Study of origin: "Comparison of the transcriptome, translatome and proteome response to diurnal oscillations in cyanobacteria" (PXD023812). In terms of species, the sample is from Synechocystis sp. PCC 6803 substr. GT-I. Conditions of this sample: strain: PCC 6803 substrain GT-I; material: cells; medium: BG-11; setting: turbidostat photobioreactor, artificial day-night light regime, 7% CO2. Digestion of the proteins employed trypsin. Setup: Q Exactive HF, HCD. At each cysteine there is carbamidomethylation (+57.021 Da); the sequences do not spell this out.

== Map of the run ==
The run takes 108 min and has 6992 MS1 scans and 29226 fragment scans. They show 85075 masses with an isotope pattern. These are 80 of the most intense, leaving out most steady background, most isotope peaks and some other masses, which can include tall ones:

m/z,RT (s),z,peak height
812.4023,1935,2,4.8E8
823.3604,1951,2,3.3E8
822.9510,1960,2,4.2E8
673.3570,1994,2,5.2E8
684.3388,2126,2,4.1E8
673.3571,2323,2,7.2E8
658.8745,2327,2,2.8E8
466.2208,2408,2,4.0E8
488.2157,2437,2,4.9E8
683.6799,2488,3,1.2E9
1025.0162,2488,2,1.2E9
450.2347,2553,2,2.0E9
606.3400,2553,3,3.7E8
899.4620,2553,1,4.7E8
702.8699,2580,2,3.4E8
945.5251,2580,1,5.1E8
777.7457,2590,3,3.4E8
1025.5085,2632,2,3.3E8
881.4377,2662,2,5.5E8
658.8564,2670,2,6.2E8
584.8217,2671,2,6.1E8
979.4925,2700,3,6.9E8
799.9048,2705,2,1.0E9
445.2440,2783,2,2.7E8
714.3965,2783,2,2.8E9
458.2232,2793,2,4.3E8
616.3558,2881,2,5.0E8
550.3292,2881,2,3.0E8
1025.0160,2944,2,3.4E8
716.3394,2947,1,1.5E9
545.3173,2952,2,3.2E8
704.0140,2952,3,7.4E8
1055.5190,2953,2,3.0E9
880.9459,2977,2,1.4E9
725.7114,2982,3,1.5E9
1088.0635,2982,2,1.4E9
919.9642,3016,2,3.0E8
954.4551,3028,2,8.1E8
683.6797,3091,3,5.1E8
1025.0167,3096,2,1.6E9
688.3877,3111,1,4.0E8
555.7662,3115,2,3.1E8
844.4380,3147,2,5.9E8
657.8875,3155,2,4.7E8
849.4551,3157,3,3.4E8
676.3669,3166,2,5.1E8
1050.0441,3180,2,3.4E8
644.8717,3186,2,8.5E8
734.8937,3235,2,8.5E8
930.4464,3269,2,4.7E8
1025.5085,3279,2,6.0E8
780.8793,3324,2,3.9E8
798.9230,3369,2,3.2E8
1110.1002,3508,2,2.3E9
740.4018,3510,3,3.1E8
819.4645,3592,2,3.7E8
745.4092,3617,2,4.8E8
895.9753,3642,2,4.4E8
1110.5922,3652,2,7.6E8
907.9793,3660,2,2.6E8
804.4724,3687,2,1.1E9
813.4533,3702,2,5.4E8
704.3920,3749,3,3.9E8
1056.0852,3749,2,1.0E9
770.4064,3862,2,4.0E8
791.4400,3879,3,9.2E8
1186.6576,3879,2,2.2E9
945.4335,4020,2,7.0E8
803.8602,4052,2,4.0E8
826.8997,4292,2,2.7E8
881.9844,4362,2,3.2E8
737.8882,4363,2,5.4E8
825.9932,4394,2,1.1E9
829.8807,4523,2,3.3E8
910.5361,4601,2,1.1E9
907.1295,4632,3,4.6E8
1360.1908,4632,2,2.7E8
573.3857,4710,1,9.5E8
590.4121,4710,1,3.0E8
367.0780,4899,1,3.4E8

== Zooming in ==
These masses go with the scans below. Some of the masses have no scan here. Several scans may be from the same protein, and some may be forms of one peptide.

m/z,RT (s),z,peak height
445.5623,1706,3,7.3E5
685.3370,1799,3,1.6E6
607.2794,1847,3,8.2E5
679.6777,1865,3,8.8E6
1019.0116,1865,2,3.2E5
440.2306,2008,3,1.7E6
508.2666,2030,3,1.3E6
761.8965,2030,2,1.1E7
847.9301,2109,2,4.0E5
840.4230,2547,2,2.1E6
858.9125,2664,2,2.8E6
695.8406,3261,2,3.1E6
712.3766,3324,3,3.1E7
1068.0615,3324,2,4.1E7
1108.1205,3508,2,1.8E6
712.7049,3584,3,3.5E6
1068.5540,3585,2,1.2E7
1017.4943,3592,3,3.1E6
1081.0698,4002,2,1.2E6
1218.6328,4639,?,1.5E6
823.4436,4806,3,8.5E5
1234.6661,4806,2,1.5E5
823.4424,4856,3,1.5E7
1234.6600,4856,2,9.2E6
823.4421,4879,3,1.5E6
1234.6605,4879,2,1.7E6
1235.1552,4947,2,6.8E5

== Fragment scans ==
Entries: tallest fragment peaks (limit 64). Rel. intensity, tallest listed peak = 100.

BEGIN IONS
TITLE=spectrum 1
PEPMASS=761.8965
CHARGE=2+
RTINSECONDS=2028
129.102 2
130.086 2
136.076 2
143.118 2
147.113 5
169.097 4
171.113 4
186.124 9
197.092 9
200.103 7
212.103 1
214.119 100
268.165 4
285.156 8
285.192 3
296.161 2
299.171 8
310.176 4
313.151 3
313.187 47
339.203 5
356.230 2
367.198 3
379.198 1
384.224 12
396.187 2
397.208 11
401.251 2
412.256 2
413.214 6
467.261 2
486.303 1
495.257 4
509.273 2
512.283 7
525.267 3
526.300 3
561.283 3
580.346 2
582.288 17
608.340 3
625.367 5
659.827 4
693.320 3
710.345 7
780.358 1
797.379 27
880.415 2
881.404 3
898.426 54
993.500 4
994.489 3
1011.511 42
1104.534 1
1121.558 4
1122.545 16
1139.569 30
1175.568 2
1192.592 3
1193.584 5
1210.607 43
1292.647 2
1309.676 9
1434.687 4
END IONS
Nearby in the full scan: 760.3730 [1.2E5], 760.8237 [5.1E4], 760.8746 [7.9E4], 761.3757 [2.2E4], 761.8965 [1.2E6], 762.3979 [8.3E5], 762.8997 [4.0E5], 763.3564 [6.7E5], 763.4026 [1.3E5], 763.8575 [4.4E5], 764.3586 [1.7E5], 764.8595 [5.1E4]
First choice: VNVAQLTSQGQSYK
P(correct): 0.99
Fragment ions:
y1-H2O 129.102
y1-NH3 130.086
imm. Y 136.076
int. VA-CO 143.118
y1 147.113
int. VA 171.113
a2 186.124
b2-NH3 197.092
int. AQ 200.103
b2 214.119
int. NVA 285.156
a3 285.192
b3-NH3 296.161
int. VAQ 299.171
y2 310.176
b3 313.187
a4 356.230
b4-NH3 367.198
y3-H2O 379.198
b4 384.224
y3 397.208
int. VAQL 412.256
int. NVAQ 413.214
b5-NH3 495.257
b5 512.283
y4 525.267
y10-H2O++ 561.283
y5 582.288
b6-NH3 608.340
b6 625.367
y6-NH3 693.320
y6 710.345
y7-NH3 780.358
y7 797.379
y8-H2O 880.415
y8-NH3 881.404
y8 898.426
y9-H2O 993.500
y9-NH3 994.489
y9 1011.511
y10-H2O 1121.558
y10-NH3 1122.545
y10 1139.569
y11-H2O 1192.592
y11-NH3 1193.584
y11 1210.607
y12-NH3 1292.647
y12 1309.676

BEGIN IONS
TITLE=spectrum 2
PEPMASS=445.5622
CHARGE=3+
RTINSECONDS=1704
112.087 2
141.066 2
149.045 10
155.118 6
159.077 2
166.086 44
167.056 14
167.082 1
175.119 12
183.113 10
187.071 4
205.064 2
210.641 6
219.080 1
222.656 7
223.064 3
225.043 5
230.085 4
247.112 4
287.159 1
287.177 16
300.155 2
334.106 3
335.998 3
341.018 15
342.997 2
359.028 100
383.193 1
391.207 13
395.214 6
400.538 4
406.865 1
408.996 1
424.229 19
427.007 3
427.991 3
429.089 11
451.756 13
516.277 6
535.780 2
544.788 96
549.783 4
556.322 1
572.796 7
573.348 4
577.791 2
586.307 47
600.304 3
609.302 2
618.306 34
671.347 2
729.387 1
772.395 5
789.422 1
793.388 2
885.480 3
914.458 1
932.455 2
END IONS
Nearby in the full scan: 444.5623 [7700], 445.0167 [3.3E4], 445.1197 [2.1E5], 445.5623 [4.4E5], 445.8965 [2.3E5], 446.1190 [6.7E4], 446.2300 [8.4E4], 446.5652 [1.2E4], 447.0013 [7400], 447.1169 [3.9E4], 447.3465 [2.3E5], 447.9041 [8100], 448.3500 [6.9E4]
First choice: VM[Oxidation]GELTDELRR
P(correct): 0.99
Fragment ions:
imm. R-NH3 112.087
y1 175.119
b2-CH4SO 183.113
y3++ 222.656
b2 247.112
y4++ 287.177
int. GEL 300.155
int. M[Oxidation]GE 334.106
y6++ 395.214
prec-CH4SO+++ 424.229
y7++ 451.756
y8++ 516.277
y9-H2O++ 535.780
y9++ 544.788
y4-NH3 556.322
y4 573.348
y10-CH4SO++ 586.307
y10-H2O++ 609.302
y10++ 618.306
y5-NH3 671.347
y6-NH3 772.395
y6 789.422
y7-NH3 885.480

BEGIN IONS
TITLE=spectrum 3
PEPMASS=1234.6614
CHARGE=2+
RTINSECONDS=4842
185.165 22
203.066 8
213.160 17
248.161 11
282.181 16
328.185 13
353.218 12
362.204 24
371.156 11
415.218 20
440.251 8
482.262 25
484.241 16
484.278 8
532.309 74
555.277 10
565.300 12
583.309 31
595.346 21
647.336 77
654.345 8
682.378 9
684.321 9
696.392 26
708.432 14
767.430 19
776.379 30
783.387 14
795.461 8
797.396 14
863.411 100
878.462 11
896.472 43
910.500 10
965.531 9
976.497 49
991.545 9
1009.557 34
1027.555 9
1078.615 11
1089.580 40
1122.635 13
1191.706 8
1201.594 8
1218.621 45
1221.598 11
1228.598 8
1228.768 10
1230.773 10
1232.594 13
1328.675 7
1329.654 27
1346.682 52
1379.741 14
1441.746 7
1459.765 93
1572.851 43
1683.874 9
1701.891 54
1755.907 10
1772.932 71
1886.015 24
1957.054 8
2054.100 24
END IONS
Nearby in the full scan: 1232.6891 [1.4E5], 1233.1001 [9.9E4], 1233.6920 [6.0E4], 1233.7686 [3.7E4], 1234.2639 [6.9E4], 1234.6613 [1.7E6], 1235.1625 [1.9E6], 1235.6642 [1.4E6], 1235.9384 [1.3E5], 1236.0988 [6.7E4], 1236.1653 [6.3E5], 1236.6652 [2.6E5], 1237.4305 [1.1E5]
First choice: IVDSPALAEIIQELLSEN[Deamidated]GINTK
P(correct): 0.99
Fragment ions:
a2 185.165
int. DS 203.066
b2 213.160
y2 248.161
int. PAL 282.181
b3 328.185
int. PALA 353.218
y3 362.204
int. DSPA 371.156
b4 415.218
int. PALAE 482.262
int. EIIQ 484.278
y5 532.309
b6-H2O 565.300
b6 583.309
int. PALAEI 595.346
y6 647.336
b7 696.392
b8 767.430
y7 776.379
y8 863.411
b9-H2O 878.462
b9 896.472
y9 976.497
b10-H2O 991.545
b10 1009.557
y19++ 1027.555
y10 1089.580
b11 1122.635
y11-NH3 1201.594
y11 1218.621
y12-H2O 1328.675
y12-NH3 1329.654
y12 1346.682
b13 1379.741
y13-H2O 1441.746
y13 1459.765
y14 1572.851
y15-H2O 1683.874
y15 1701.891
y16-NH3 1755.907
y16 1772.932
y17 1886.015
y18 1957.054
y19 2054.100

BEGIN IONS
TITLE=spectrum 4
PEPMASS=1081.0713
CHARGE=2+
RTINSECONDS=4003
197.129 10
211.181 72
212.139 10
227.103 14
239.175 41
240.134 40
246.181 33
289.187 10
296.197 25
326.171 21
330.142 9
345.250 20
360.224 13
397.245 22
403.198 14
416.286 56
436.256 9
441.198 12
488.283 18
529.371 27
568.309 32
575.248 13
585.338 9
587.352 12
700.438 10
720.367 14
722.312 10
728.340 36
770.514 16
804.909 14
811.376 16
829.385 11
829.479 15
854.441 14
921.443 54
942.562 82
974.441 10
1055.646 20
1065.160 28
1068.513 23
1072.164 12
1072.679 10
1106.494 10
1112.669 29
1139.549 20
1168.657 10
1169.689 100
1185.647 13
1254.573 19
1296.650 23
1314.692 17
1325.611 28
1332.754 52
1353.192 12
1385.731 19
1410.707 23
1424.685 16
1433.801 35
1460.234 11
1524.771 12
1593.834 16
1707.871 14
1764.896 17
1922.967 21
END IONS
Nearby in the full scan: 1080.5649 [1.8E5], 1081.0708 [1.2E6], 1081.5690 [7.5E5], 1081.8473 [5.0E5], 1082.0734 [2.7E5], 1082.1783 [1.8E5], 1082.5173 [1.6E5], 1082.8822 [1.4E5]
First choice: [Delta:H(2)C(2)]-VLGTGNCTYGGIGDQIIAVVK
P(correct): 0.80
Fragment ions:
a2 211.181
b2 239.175
y2 246.181
b3 296.197
int. GTGN 330.142
y3 345.250
b4 397.245
y4 416.286
b5-H2O 436.256
y5 529.371
b6 568.309
b7 728.340
y7 770.514
b8-H2O 811.376
b8 829.385
y16++ 854.441
y9 942.562
b9-H2O 974.441
y10 1055.646
b11 1106.494
y11 1112.669
y12 1169.689
y13 1332.754
y14 1433.801
y15 1593.834
y16 1707.871
y17 1764.896
y19 1922.967

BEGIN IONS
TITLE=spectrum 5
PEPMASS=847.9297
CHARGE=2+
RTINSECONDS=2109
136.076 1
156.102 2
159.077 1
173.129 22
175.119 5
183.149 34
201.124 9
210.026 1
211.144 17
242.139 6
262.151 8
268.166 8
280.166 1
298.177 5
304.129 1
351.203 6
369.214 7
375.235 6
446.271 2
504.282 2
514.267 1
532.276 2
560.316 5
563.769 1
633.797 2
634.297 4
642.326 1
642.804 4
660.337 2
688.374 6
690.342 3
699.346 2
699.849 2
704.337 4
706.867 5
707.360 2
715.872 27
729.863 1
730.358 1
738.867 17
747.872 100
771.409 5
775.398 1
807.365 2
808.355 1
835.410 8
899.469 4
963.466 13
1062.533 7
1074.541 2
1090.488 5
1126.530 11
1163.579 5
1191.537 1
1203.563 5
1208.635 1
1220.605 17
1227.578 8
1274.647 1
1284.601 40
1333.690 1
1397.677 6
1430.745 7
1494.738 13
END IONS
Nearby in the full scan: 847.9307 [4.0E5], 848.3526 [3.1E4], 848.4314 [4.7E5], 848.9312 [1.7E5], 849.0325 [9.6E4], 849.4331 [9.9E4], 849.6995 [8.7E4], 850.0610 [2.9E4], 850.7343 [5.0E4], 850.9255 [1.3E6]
First choice: TVPIGTYQM[Oxidation]QNALSR
P(correct): 0.99
Fragment ions:
imm. Y 136.076
int. GT 159.077
a2 173.129
y1 175.119
int. PI-CO 183.149
b2 201.124
int. PI 211.144
y2 262.151
int. PIG 268.166
b3-H2O 280.166
b3 298.177
int. PIGT 369.214
y3 375.235
y4 446.271
int. PIGTY 532.276
y5 560.316
y9++ 563.769
y11-H2O++ 633.797
y11-NH3++ 634.297
y11++ 642.804
int. PIGTYQ 660.337
y6 688.374
y12-H2O++ 690.342
y12++ 699.346
y12++ isotope 699.849
y13-CH4SO++ 715.872
y13-H2O++ 738.867
y13++ 747.872
y7-CH4SO 771.409
y7 835.410
y8-CH4SO 899.469
y8 963.466
y9-CH4SO 1062.533
y9 1126.530
y10-CH4SO 1163.579
y11-CH4SO 1220.605
y10 1227.578
y11 1284.601
y12-CH4SO 1333.690
y12 1397.677
y13-CH4SO 1430.745
y13 1494.738

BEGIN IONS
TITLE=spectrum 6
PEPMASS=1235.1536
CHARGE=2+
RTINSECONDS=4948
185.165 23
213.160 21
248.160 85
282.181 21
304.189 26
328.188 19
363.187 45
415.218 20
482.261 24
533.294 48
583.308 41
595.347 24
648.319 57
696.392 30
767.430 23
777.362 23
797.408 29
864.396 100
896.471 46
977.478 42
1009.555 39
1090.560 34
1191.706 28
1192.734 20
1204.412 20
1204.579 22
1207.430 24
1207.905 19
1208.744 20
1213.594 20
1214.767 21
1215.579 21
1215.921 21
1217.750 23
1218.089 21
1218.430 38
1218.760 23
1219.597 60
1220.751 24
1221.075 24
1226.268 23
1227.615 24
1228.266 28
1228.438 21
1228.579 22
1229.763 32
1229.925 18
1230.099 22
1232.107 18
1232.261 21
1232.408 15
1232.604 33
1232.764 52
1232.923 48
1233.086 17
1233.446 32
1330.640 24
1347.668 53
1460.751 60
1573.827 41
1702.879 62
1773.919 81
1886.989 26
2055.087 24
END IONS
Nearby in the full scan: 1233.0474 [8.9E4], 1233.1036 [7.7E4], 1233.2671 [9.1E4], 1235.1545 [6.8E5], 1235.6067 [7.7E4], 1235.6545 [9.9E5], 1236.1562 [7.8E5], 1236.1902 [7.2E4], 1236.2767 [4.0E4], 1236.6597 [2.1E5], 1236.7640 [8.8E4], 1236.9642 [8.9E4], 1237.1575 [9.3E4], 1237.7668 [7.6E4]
Compared with scan 3, the neutral mass is about 0.98 Da heavier. Recurring here: that scan's b3, b4, b6, b7, b8, b9, b10 and y2. Shifted by that mass: scan 3's y3 to 363.187, y5 to 533.294, y6 to 648.319, y7 to 777.362, y8 to 864.396.
First choice: IVDSPALAEIIQELLSEN[Deamidated]GIN[Deamidated]TK
P(correct): 0.99
Fragment ions:
a2 185.165
b2 213.160
y2 248.160
int. PAL 282.181
b3 328.188
y3 363.187
b4 415.218
int. PALAE 482.261
y5 533.294
b6 583.308
int. PALAEI 595.347
y6 648.319
b7 696.392
b8 767.430
y7 777.362
y8 864.396
b9 896.471
y9 977.478
b10 1009.555
y10 1090.560
y11 1219.597
y12-NH3 1330.640
y12 1347.668
y13 1460.751
y14 1573.827
y15 1702.879
y16 1773.919
y17 1886.989
y19 2055.087

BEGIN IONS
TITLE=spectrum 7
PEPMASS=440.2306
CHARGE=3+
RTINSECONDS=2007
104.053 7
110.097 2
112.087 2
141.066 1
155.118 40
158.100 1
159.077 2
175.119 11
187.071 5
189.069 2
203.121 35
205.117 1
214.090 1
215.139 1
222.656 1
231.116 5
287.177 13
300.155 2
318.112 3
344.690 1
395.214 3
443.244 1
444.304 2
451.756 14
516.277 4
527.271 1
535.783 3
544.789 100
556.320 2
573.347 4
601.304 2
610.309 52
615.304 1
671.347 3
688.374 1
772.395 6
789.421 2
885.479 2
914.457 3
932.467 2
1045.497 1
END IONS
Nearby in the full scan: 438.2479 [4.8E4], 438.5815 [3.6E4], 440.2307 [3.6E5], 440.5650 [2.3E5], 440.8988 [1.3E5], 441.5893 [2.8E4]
Compared with scan 2, the neutral mass is about 15.99 Da lighter. Recurring here: that scan's y3++, y4, y4++, y6, y6++, y7++, y8++ and y9++. Moved by the same mass, divided by the ion's charge: scan 2's b2 to 231.116, y10++ to 610.309.
First choice: VMGELTDELRR
P(correct): 0.99
Fragment ions:
imm. M 104.053
imm. R-NH3 112.087
int. GE-CO 159.077
y1 175.119
int. GE 187.071
int. MG 189.069
a2 203.121
int. LT 215.139
y3++ 222.656
b2 231.116
y4++ 287.177
int. GEL 300.155
int. MGE 318.112
y5++ 344.690
y6++ 395.214
y7-NH3++ 443.244
y3 444.304
y7++ 451.756
y8++ 516.277
y9-H2O++ 535.783
y9++ 544.789
y4-NH3 556.320
y4 573.347
y10-H2O++ 601.304
y10++ 610.309
y5-NH3 671.347
y5 688.374
y6-NH3 772.395
y6 789.421
y7-NH3 885.479

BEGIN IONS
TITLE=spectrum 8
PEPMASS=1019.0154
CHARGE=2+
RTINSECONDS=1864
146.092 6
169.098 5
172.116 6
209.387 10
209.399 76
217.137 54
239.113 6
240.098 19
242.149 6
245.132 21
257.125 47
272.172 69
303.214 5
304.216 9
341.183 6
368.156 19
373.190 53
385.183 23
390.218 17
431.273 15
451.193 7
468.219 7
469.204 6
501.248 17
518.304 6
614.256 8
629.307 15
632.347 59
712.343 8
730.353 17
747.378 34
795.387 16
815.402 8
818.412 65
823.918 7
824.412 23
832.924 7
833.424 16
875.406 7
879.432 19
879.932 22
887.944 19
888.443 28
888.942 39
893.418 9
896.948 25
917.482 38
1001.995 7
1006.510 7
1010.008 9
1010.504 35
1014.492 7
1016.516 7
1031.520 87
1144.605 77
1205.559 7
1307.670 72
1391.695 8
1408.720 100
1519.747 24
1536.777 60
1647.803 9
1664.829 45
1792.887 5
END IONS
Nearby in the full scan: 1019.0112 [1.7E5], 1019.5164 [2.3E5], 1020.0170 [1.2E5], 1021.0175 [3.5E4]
First choice: MIQQQTYLNVADNSGARK
P(correct): 0.99
Fragment ions:
a2 217.137
int. IQ 242.149
b2 245.132
int. QQ 257.125
y2 303.214
b3 373.190
int. QQQ 385.183
y4 431.273
b4 501.248
y5 518.304
b5 629.307
y6 632.347
b6-H2O 712.343
b6 730.353
y7 747.378
y8 818.412
y15-H2O++ 823.918
y15-NH3++ 824.412
y15++ 832.924
b7-H2O 875.406
y16-H2O++ 887.944
y16-NH3++ 888.443
y16-NH3++ isotope 888.942
b7 893.418
y16++ 896.948
y9 917.482
b8 1006.510
prec-H2O++ 1010.008
prec-NH3++ 1010.504
y10-NH3 1014.492
y10 1031.520
y11 1144.605
y12 1307.670
y13-NH3 1391.695
y13 1408.720
y14 1536.777
y15-NH3 1647.803
y15 1664.829
y16 1792.887

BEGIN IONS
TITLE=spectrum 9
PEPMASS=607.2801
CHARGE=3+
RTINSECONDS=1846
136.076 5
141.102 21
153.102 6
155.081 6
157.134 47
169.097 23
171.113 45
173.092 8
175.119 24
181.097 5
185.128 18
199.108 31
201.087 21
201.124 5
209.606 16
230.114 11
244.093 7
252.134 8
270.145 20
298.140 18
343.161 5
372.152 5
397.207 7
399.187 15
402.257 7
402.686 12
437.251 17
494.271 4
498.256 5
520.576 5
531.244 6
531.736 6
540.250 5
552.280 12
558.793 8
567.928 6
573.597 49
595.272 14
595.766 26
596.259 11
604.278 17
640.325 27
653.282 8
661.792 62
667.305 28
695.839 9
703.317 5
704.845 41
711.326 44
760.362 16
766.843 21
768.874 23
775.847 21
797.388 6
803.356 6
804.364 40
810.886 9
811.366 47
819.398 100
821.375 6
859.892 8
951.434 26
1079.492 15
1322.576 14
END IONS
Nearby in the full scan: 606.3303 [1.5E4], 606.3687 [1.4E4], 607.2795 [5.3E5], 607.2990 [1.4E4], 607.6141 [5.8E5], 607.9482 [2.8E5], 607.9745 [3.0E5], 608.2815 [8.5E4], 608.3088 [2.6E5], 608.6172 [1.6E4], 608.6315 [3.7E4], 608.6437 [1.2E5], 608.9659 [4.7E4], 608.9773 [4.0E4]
First choice: no confident match
Several fragments fit a peptide of similar m/z: TPAEVNQQFHDDYVR (3+), giving y1 175.119, b2 199.108, b3 270.145, b4 399.187, y3 437.251, b5 498.256, y4 552.280, y5 667.305, y6 804.364, y7 951.434, y8 1079.492

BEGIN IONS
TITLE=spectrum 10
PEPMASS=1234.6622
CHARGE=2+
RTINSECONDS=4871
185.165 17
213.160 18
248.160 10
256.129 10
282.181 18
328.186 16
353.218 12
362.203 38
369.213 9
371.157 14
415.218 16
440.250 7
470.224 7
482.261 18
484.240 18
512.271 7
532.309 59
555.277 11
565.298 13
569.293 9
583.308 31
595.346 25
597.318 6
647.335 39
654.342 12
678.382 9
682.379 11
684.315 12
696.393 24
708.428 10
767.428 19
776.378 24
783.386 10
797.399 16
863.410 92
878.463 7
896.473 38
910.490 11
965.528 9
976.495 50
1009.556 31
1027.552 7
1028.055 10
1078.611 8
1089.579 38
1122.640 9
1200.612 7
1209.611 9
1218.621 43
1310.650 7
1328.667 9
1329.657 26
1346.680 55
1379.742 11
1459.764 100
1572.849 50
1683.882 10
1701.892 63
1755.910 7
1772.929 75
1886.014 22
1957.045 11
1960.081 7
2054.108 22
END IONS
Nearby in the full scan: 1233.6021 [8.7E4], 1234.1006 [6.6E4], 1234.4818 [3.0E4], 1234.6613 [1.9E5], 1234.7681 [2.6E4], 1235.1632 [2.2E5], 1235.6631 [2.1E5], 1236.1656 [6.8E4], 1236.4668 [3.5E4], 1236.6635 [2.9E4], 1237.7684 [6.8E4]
The same precursor as scan 3 and at about the same time. Shared peaks include that scan's y13, y14, y15, y16, y17, y18, y19 and y19++.
First choice: IVDSPALAEIIQELLSEN[Deamidated]GINTK
P(correct): 0.99
Fragment ions:
a2 185.165
b2 213.160
y2 248.160
int. SPA 256.129
int. PAL 282.181
b3 328.186
int. PALA 353.218
y3 362.203
int. SPAL 369.213
int. DSPA 371.157
b4 415.218
int. PALAE 482.261
b5 512.271
y5 532.309
b6-H2O 565.298
b6 583.308
int. PALAEI 595.346
y6 647.335
b7-H2O 678.382
b7 696.393
b8 767.428
y7 776.378
y8 863.410
b9-H2O 878.463
b9 896.473
y9 976.495
b10 1009.556
y19++ 1027.552
y19++ isotope 1028.055
y10 1089.579
b11 1122.640
y11-H2O 1200.612
y11 1218.621
y12-H2O 1328.667
y12-NH3 1329.657
y12 1346.680
b13 1379.742
y13 1459.764
y14 1572.849
y15-H2O 1683.882
y15 1701.892
y16-NH3 1755.910
y16 1772.929
y17 1886.014
y18 1957.045
y19 2054.108

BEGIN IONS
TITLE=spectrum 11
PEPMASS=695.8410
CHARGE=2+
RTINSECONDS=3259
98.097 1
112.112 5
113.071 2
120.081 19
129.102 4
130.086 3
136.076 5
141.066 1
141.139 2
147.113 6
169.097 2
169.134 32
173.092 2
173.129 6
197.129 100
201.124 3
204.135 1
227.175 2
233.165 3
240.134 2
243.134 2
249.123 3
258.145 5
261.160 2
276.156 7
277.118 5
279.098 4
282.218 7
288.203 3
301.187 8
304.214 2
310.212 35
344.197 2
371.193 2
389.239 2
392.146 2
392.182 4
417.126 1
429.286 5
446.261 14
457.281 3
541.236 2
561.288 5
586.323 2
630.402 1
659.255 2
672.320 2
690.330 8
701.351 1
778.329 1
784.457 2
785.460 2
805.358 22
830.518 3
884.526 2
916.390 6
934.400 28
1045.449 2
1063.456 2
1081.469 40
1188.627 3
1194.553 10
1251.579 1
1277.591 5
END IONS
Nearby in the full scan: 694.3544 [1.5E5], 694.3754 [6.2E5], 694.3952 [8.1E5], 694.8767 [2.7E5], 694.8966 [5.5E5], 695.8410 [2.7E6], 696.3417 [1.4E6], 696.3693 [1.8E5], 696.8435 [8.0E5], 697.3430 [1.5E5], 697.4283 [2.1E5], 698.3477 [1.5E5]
First choice: [Delta:H(2)C(2)]-LGLFEDEDGIEK
P(correct): 0.85
Fragment ions:
a1 112.112
imm. F 120.081
y1-H2O 129.102
y1-NH3 130.086
y1 147.113
a2 169.134
b2 197.129
int. LF-CO 233.165
int. IE 243.134
int. FE-CO 249.123
y2-H2O 258.145
int. LF 261.160
y2 276.156
int. FE 277.118
a3 282.218
b3 310.212
y3 389.239
int. FED 392.146
int. DEDG 417.126
a4 429.286
y4 446.261
b4 457.281
y9++ 541.236
y5 561.288
b5 586.323
y6-H2O 672.320
y6 690.330
b6 701.351
y7 805.358
y8-H2O 916.390
y8 934.400
y9-H2O 1063.456
y9 1081.469
y10 1194.553
y11 1251.579

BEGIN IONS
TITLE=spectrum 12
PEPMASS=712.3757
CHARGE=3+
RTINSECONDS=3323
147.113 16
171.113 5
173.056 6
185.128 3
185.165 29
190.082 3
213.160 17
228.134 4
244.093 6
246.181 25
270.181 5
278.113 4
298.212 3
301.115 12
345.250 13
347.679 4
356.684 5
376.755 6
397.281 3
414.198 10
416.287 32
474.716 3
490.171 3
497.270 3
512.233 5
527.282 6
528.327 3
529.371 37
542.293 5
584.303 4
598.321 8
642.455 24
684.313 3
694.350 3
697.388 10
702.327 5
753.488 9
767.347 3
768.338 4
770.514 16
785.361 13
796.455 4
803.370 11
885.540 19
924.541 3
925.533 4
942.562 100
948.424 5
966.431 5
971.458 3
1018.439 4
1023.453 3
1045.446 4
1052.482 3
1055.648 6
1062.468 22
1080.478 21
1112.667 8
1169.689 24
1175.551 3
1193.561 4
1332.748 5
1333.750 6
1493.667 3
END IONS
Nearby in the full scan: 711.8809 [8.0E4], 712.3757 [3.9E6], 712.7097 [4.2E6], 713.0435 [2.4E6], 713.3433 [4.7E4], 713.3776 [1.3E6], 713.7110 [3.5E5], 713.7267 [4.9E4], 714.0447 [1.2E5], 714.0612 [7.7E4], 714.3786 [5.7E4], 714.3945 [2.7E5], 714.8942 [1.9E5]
First choice: VLGTGNCTYGGIGDQIIAVVK
P(correct): 0.99
Fragment ions:
y1 147.113
int. LG 171.113
int. GD 173.056
int. IA 185.128
a2 185.165
b2 213.160
int. GGI 228.134
int. DQ 244.093
y2 246.181
b3 270.181
int. YGG 278.113
int. IIA 298.212
int. GDQ 301.115
y3 345.250
int. IIAV 397.281
int. IGDQ 414.198
y4 416.287
y10++ 528.327
y5 529.371
b6 542.293
y6 642.455
b7-H2O 684.313
b7 702.327
y7-NH3 753.488
y7 770.514
b8-H2O 785.361
b8 803.370
y8 885.540
y9-NH3 925.533
y9 942.562
b9-H2O 948.424
b9 966.431
b10 1023.453
a11 1052.482
y10 1055.648
b11-H2O 1062.468
b11 1080.478
y11 1112.667
y12 1169.689
b12-H2O 1175.551
b12 1193.561
y13 1332.748
y13 isotope 1333.750
b15 1493.667

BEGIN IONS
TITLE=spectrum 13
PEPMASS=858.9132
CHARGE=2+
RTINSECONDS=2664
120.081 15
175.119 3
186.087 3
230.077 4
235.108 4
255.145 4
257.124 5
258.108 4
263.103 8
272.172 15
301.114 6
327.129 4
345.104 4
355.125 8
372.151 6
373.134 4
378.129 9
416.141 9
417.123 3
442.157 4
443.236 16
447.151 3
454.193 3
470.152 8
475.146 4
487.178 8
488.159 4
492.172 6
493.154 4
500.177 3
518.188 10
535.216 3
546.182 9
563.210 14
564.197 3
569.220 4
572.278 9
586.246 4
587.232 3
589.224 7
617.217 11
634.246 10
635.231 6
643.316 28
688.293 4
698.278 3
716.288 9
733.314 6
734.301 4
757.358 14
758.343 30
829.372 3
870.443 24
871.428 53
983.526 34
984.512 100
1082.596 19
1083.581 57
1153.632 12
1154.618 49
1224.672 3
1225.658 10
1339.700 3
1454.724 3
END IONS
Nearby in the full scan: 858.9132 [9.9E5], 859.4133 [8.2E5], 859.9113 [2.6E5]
First choice: FDDNAAVIIN[Deamidated]AEGNPR
P(correct): 0.95
Fragment ions:
imm. F 120.081
y1 175.119
int. NA 186.087
int. DN 230.077
a2 235.108
y2-NH3 255.145
int. NAA 257.124
int. AEG 258.108
b2 263.103
y2 272.172
int. DNA 301.114
int. DDN 345.104
int. DNAA 372.151
int. N[Deamidated]AEG 373.134
b3 378.129
int. DDNA 416.141
y4 443.236
b4-NH3 475.146
b4 492.172
a5 535.216
b5-NH3 546.182
b5 563.210
y5 572.278
b6-NH3 617.217
b6 634.246
y6 643.316
b7-NH3 716.288
b7 733.314
y7 758.343
b8-NH3 829.372
y8 871.428
y9 984.512
y10 1083.581
y11 1154.618
y12 1225.658
y13 1339.700
y14 1454.724

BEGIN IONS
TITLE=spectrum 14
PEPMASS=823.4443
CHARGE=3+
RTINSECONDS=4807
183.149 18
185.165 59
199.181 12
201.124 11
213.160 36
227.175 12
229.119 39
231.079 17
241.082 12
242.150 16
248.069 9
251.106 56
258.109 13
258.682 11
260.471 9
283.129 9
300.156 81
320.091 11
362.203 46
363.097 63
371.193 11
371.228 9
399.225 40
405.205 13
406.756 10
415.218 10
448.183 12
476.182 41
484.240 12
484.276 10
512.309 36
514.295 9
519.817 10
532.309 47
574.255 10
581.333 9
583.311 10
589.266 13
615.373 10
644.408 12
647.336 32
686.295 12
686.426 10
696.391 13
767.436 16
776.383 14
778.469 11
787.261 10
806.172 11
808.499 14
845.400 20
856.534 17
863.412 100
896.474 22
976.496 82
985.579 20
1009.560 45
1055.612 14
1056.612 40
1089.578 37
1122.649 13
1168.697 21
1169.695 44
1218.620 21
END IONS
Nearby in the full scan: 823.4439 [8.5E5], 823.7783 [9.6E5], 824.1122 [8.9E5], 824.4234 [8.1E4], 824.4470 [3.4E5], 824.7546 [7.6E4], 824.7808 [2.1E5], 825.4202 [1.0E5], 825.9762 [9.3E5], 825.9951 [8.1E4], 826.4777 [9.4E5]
Same neutral mass as scan 10, in a different charge state. Shared peaks include scan 10's y3, y5, y6, y7, y8, y9, y10 and y11.
First choice: IVDSPALAEIIQELLSEN[Deamidated]GINTK
P(correct): 0.99
Fragment ions:
a2 185.165
int. II-CO 199.181
int. LS 201.124
b2 213.160
int. II 227.175
int. IQ 242.150
int. QE 258.109
y3 362.203
int. IQE 371.193
b4 415.218
int. EIIQ 484.276
y5-H2O 514.295
y5 532.309
b6 583.311
y6 647.336
b7 696.391
b8 767.436
y7 776.383
y8-H2O 845.400
y8 863.412
b9 896.474
y9 976.496
b10 1009.560
y10 1089.578
b11 1122.649
y11 1218.620

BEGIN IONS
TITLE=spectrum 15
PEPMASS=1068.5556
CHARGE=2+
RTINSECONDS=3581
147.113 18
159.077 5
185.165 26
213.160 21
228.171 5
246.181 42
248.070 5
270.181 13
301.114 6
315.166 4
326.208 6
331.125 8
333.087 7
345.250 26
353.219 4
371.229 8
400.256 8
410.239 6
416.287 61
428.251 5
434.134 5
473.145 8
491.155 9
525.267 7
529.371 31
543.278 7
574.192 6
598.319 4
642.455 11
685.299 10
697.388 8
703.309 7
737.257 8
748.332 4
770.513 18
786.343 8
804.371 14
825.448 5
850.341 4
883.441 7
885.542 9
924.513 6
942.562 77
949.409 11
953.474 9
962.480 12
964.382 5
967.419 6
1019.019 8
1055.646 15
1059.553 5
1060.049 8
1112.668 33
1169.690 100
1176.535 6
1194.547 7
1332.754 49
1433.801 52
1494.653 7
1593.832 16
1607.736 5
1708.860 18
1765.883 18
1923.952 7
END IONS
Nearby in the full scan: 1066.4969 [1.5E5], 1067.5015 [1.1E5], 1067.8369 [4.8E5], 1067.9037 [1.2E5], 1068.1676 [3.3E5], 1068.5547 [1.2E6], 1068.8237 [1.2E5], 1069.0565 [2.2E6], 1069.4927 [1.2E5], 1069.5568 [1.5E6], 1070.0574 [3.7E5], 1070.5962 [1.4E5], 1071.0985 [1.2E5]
Compared with scan 12, this peptide measures about 0.99 Da heavier. Shared peaks include that scan's y6, y7, y8, y9, y10, y11, y12 and y13. Shifted by that mass: that scan's b6 to 543.278, b7 to 703.309, b9 to 967.419, b12 to 1194.547, b15 to 1494.653.
First choice: VLGTGN[Deamidated]CTYGGIGDQIIAVVK
P(correct): 0.99
Fragment ions:
y1 147.113
int. GT 159.077
a2 185.165
b2 213.160
y2-H2O 228.171
y2 246.181
b3 270.181
int. GDQ 301.114
int. GTGN[Deamidated] 331.125
int. GN[Deamidated]C 333.087
y3 345.250
b4-H2O 353.219
b4 371.229
a5 400.256
b5-H2O 410.239
y4 416.287
b5 428.251
int. TGN[Deamidated]C 434.134
b6-H2O 525.267
y5 529.371
b6 543.278
y6 642.455
b7-H2O 685.299
b7 703.309
y7 770.513
b8-H2O 786.343
y17++ 883.441
y8 885.542
y9 942.562
b9-H2O 949.409
y19-H2O++ 953.474
y19++ 962.480
b9 967.419
y20++ 1019.019
y10 1055.646
prec-H2O++ 1059.553
prec-NH3++ 1060.049
y11 1112.668
y12 1169.690
b12-H2O 1176.535
b12 1194.547
y13 1332.754
y14 1433.801
b15 1494.653
y15 1593.832
b16 1607.736
y16 1708.860
y17 1765.883
y19 1923.952

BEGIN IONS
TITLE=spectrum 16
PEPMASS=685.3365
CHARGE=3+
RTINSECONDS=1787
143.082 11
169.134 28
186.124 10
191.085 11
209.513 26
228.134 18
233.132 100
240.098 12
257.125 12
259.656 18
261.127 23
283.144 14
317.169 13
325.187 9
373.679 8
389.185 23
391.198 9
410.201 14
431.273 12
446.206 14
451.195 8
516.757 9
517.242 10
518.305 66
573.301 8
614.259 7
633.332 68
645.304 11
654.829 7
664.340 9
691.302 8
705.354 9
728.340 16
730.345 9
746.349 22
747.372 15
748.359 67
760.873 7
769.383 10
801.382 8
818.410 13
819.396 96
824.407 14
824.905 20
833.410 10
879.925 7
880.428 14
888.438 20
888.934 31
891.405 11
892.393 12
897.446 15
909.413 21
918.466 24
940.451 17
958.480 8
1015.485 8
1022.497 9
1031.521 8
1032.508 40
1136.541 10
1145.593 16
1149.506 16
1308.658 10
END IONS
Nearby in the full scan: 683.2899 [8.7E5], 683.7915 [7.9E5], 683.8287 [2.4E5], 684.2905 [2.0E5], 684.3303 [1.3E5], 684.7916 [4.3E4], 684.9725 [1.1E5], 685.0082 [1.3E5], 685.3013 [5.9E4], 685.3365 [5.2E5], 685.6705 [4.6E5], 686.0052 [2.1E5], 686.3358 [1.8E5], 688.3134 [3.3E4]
First choice: M[Oxidation]IQQQTYLNVADN[Deamidated]SGARK
P(correct): 0.99
Fragment ions:
int. LN 228.134
a2 233.132
int. QQ 257.125
y5++ 259.656
b2 261.127
y6++ 317.169
b3-CH4SO 325.187
b3 389.185
int. YLN 391.198
y8++ 410.201
y4 431.273
y10++ 516.757
b4 517.242
y5 518.305
y11++ 573.301
y6 633.332
b5 645.304
y12++ 654.829
y13++ 705.354
b6-H2O 728.340
y7-H2O 730.345
b6 746.349
y7 748.359
y14-NH3++ 760.873
y14++ 769.383
y8-H2O 801.382
y8 819.396
y15-H2O++ 824.407
y15-NH3++ 824.905
y15++ 833.410
y16-H2O++ 888.438
y16-NH3++ 888.934
b7-H2O 891.405
b7-NH3 892.393
y16++ 897.446
b7 909.413
y9 918.466
y10-NH3 1015.485
b8 1022.497
y10 1032.508
b9 1136.541
y11 1145.593
y12 1308.658

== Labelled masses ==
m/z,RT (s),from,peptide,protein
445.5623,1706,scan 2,VM[Oxidation]GELTDELRR,pilM
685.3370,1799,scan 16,M[Oxidation]IQQQTYLNVADN[Deamidated]SGARK,rplN
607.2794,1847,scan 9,unknown,-
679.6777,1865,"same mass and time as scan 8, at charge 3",MIQQQTYLNVADNSGARK,rplN
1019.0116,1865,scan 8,MIQQQTYLNVADNSGARK,rplN
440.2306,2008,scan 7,VMGELTDELRR,pilM
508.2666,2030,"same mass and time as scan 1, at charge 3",VNVAQLTSQGQSYK,pilM
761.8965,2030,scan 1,VNVAQLTSQGQSYK,pilM
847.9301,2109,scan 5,TVPIGTYQM[Oxidation]QNALSR,pilM
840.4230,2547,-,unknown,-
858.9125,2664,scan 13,FDDNAAVIIN[Deamidated]AEGNPR,rplN
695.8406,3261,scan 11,[Delta:H(2)C(2)]-LGLFEDEDGIEK,pilM
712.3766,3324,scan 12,VLGTGNCTYGGIGDQIIAVVK,rplN
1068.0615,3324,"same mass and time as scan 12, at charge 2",VLGTGNCTYGGIGDQIIAVVK,rplN
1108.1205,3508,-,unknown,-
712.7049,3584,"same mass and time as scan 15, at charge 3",VLGTGN[Deamidated]CTYGGIGDQIIAVVK,rplN
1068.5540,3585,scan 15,VLGTGN[Deamidated]CTYGGIGDQIIAVVK,rplN
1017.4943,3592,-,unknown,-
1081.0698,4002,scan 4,[Delta:H(2)C(2)]-VLGTGNCTYGGIGDQIIAVVK (uncertain),"rplN, if the peptide is right"
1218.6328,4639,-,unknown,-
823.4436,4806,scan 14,IVDSPALAEIIQELLSEN[Deamidated]GINTK,pilM
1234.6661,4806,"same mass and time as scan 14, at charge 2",IVDSPALAEIIQELLSEN[Deamidated]GINTK,pilM
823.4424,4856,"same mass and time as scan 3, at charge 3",IVDSPALAEIIQELLSEN[Deamidated]GINTK,pilM
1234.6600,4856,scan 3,IVDSPALAEIIQELLSEN[Deamidated]GINTK,pilM
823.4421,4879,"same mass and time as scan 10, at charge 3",IVDSPALAEIIQELLSEN[Deamidated]GINTK,pilM
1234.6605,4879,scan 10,IVDSPALAEIIQELLSEN[Deamidated]GINTK,pilM
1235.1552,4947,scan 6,IVDSPALAEIIQELLSEN[Deamidated]GIN[Deamidated]TK,pilM

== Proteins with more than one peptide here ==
- Scans 1, 2, 3, 5, 6, 7, 10, 11 and 14: 5 peptides of Membrane protein (pilM, P74186). These scans cover residues 25-38, 57-79, 133-144, 223-237 and 280-290 of its 367 residues.
- Scans 8, 12, 13, 15 and 16: 3 peptides of Large ribosomal subunit protein uL14 (rplN, P73310). These scans cover residues 1-18, 24-44 and 79-94 of its 122 residues. Scan 4 may belong here too.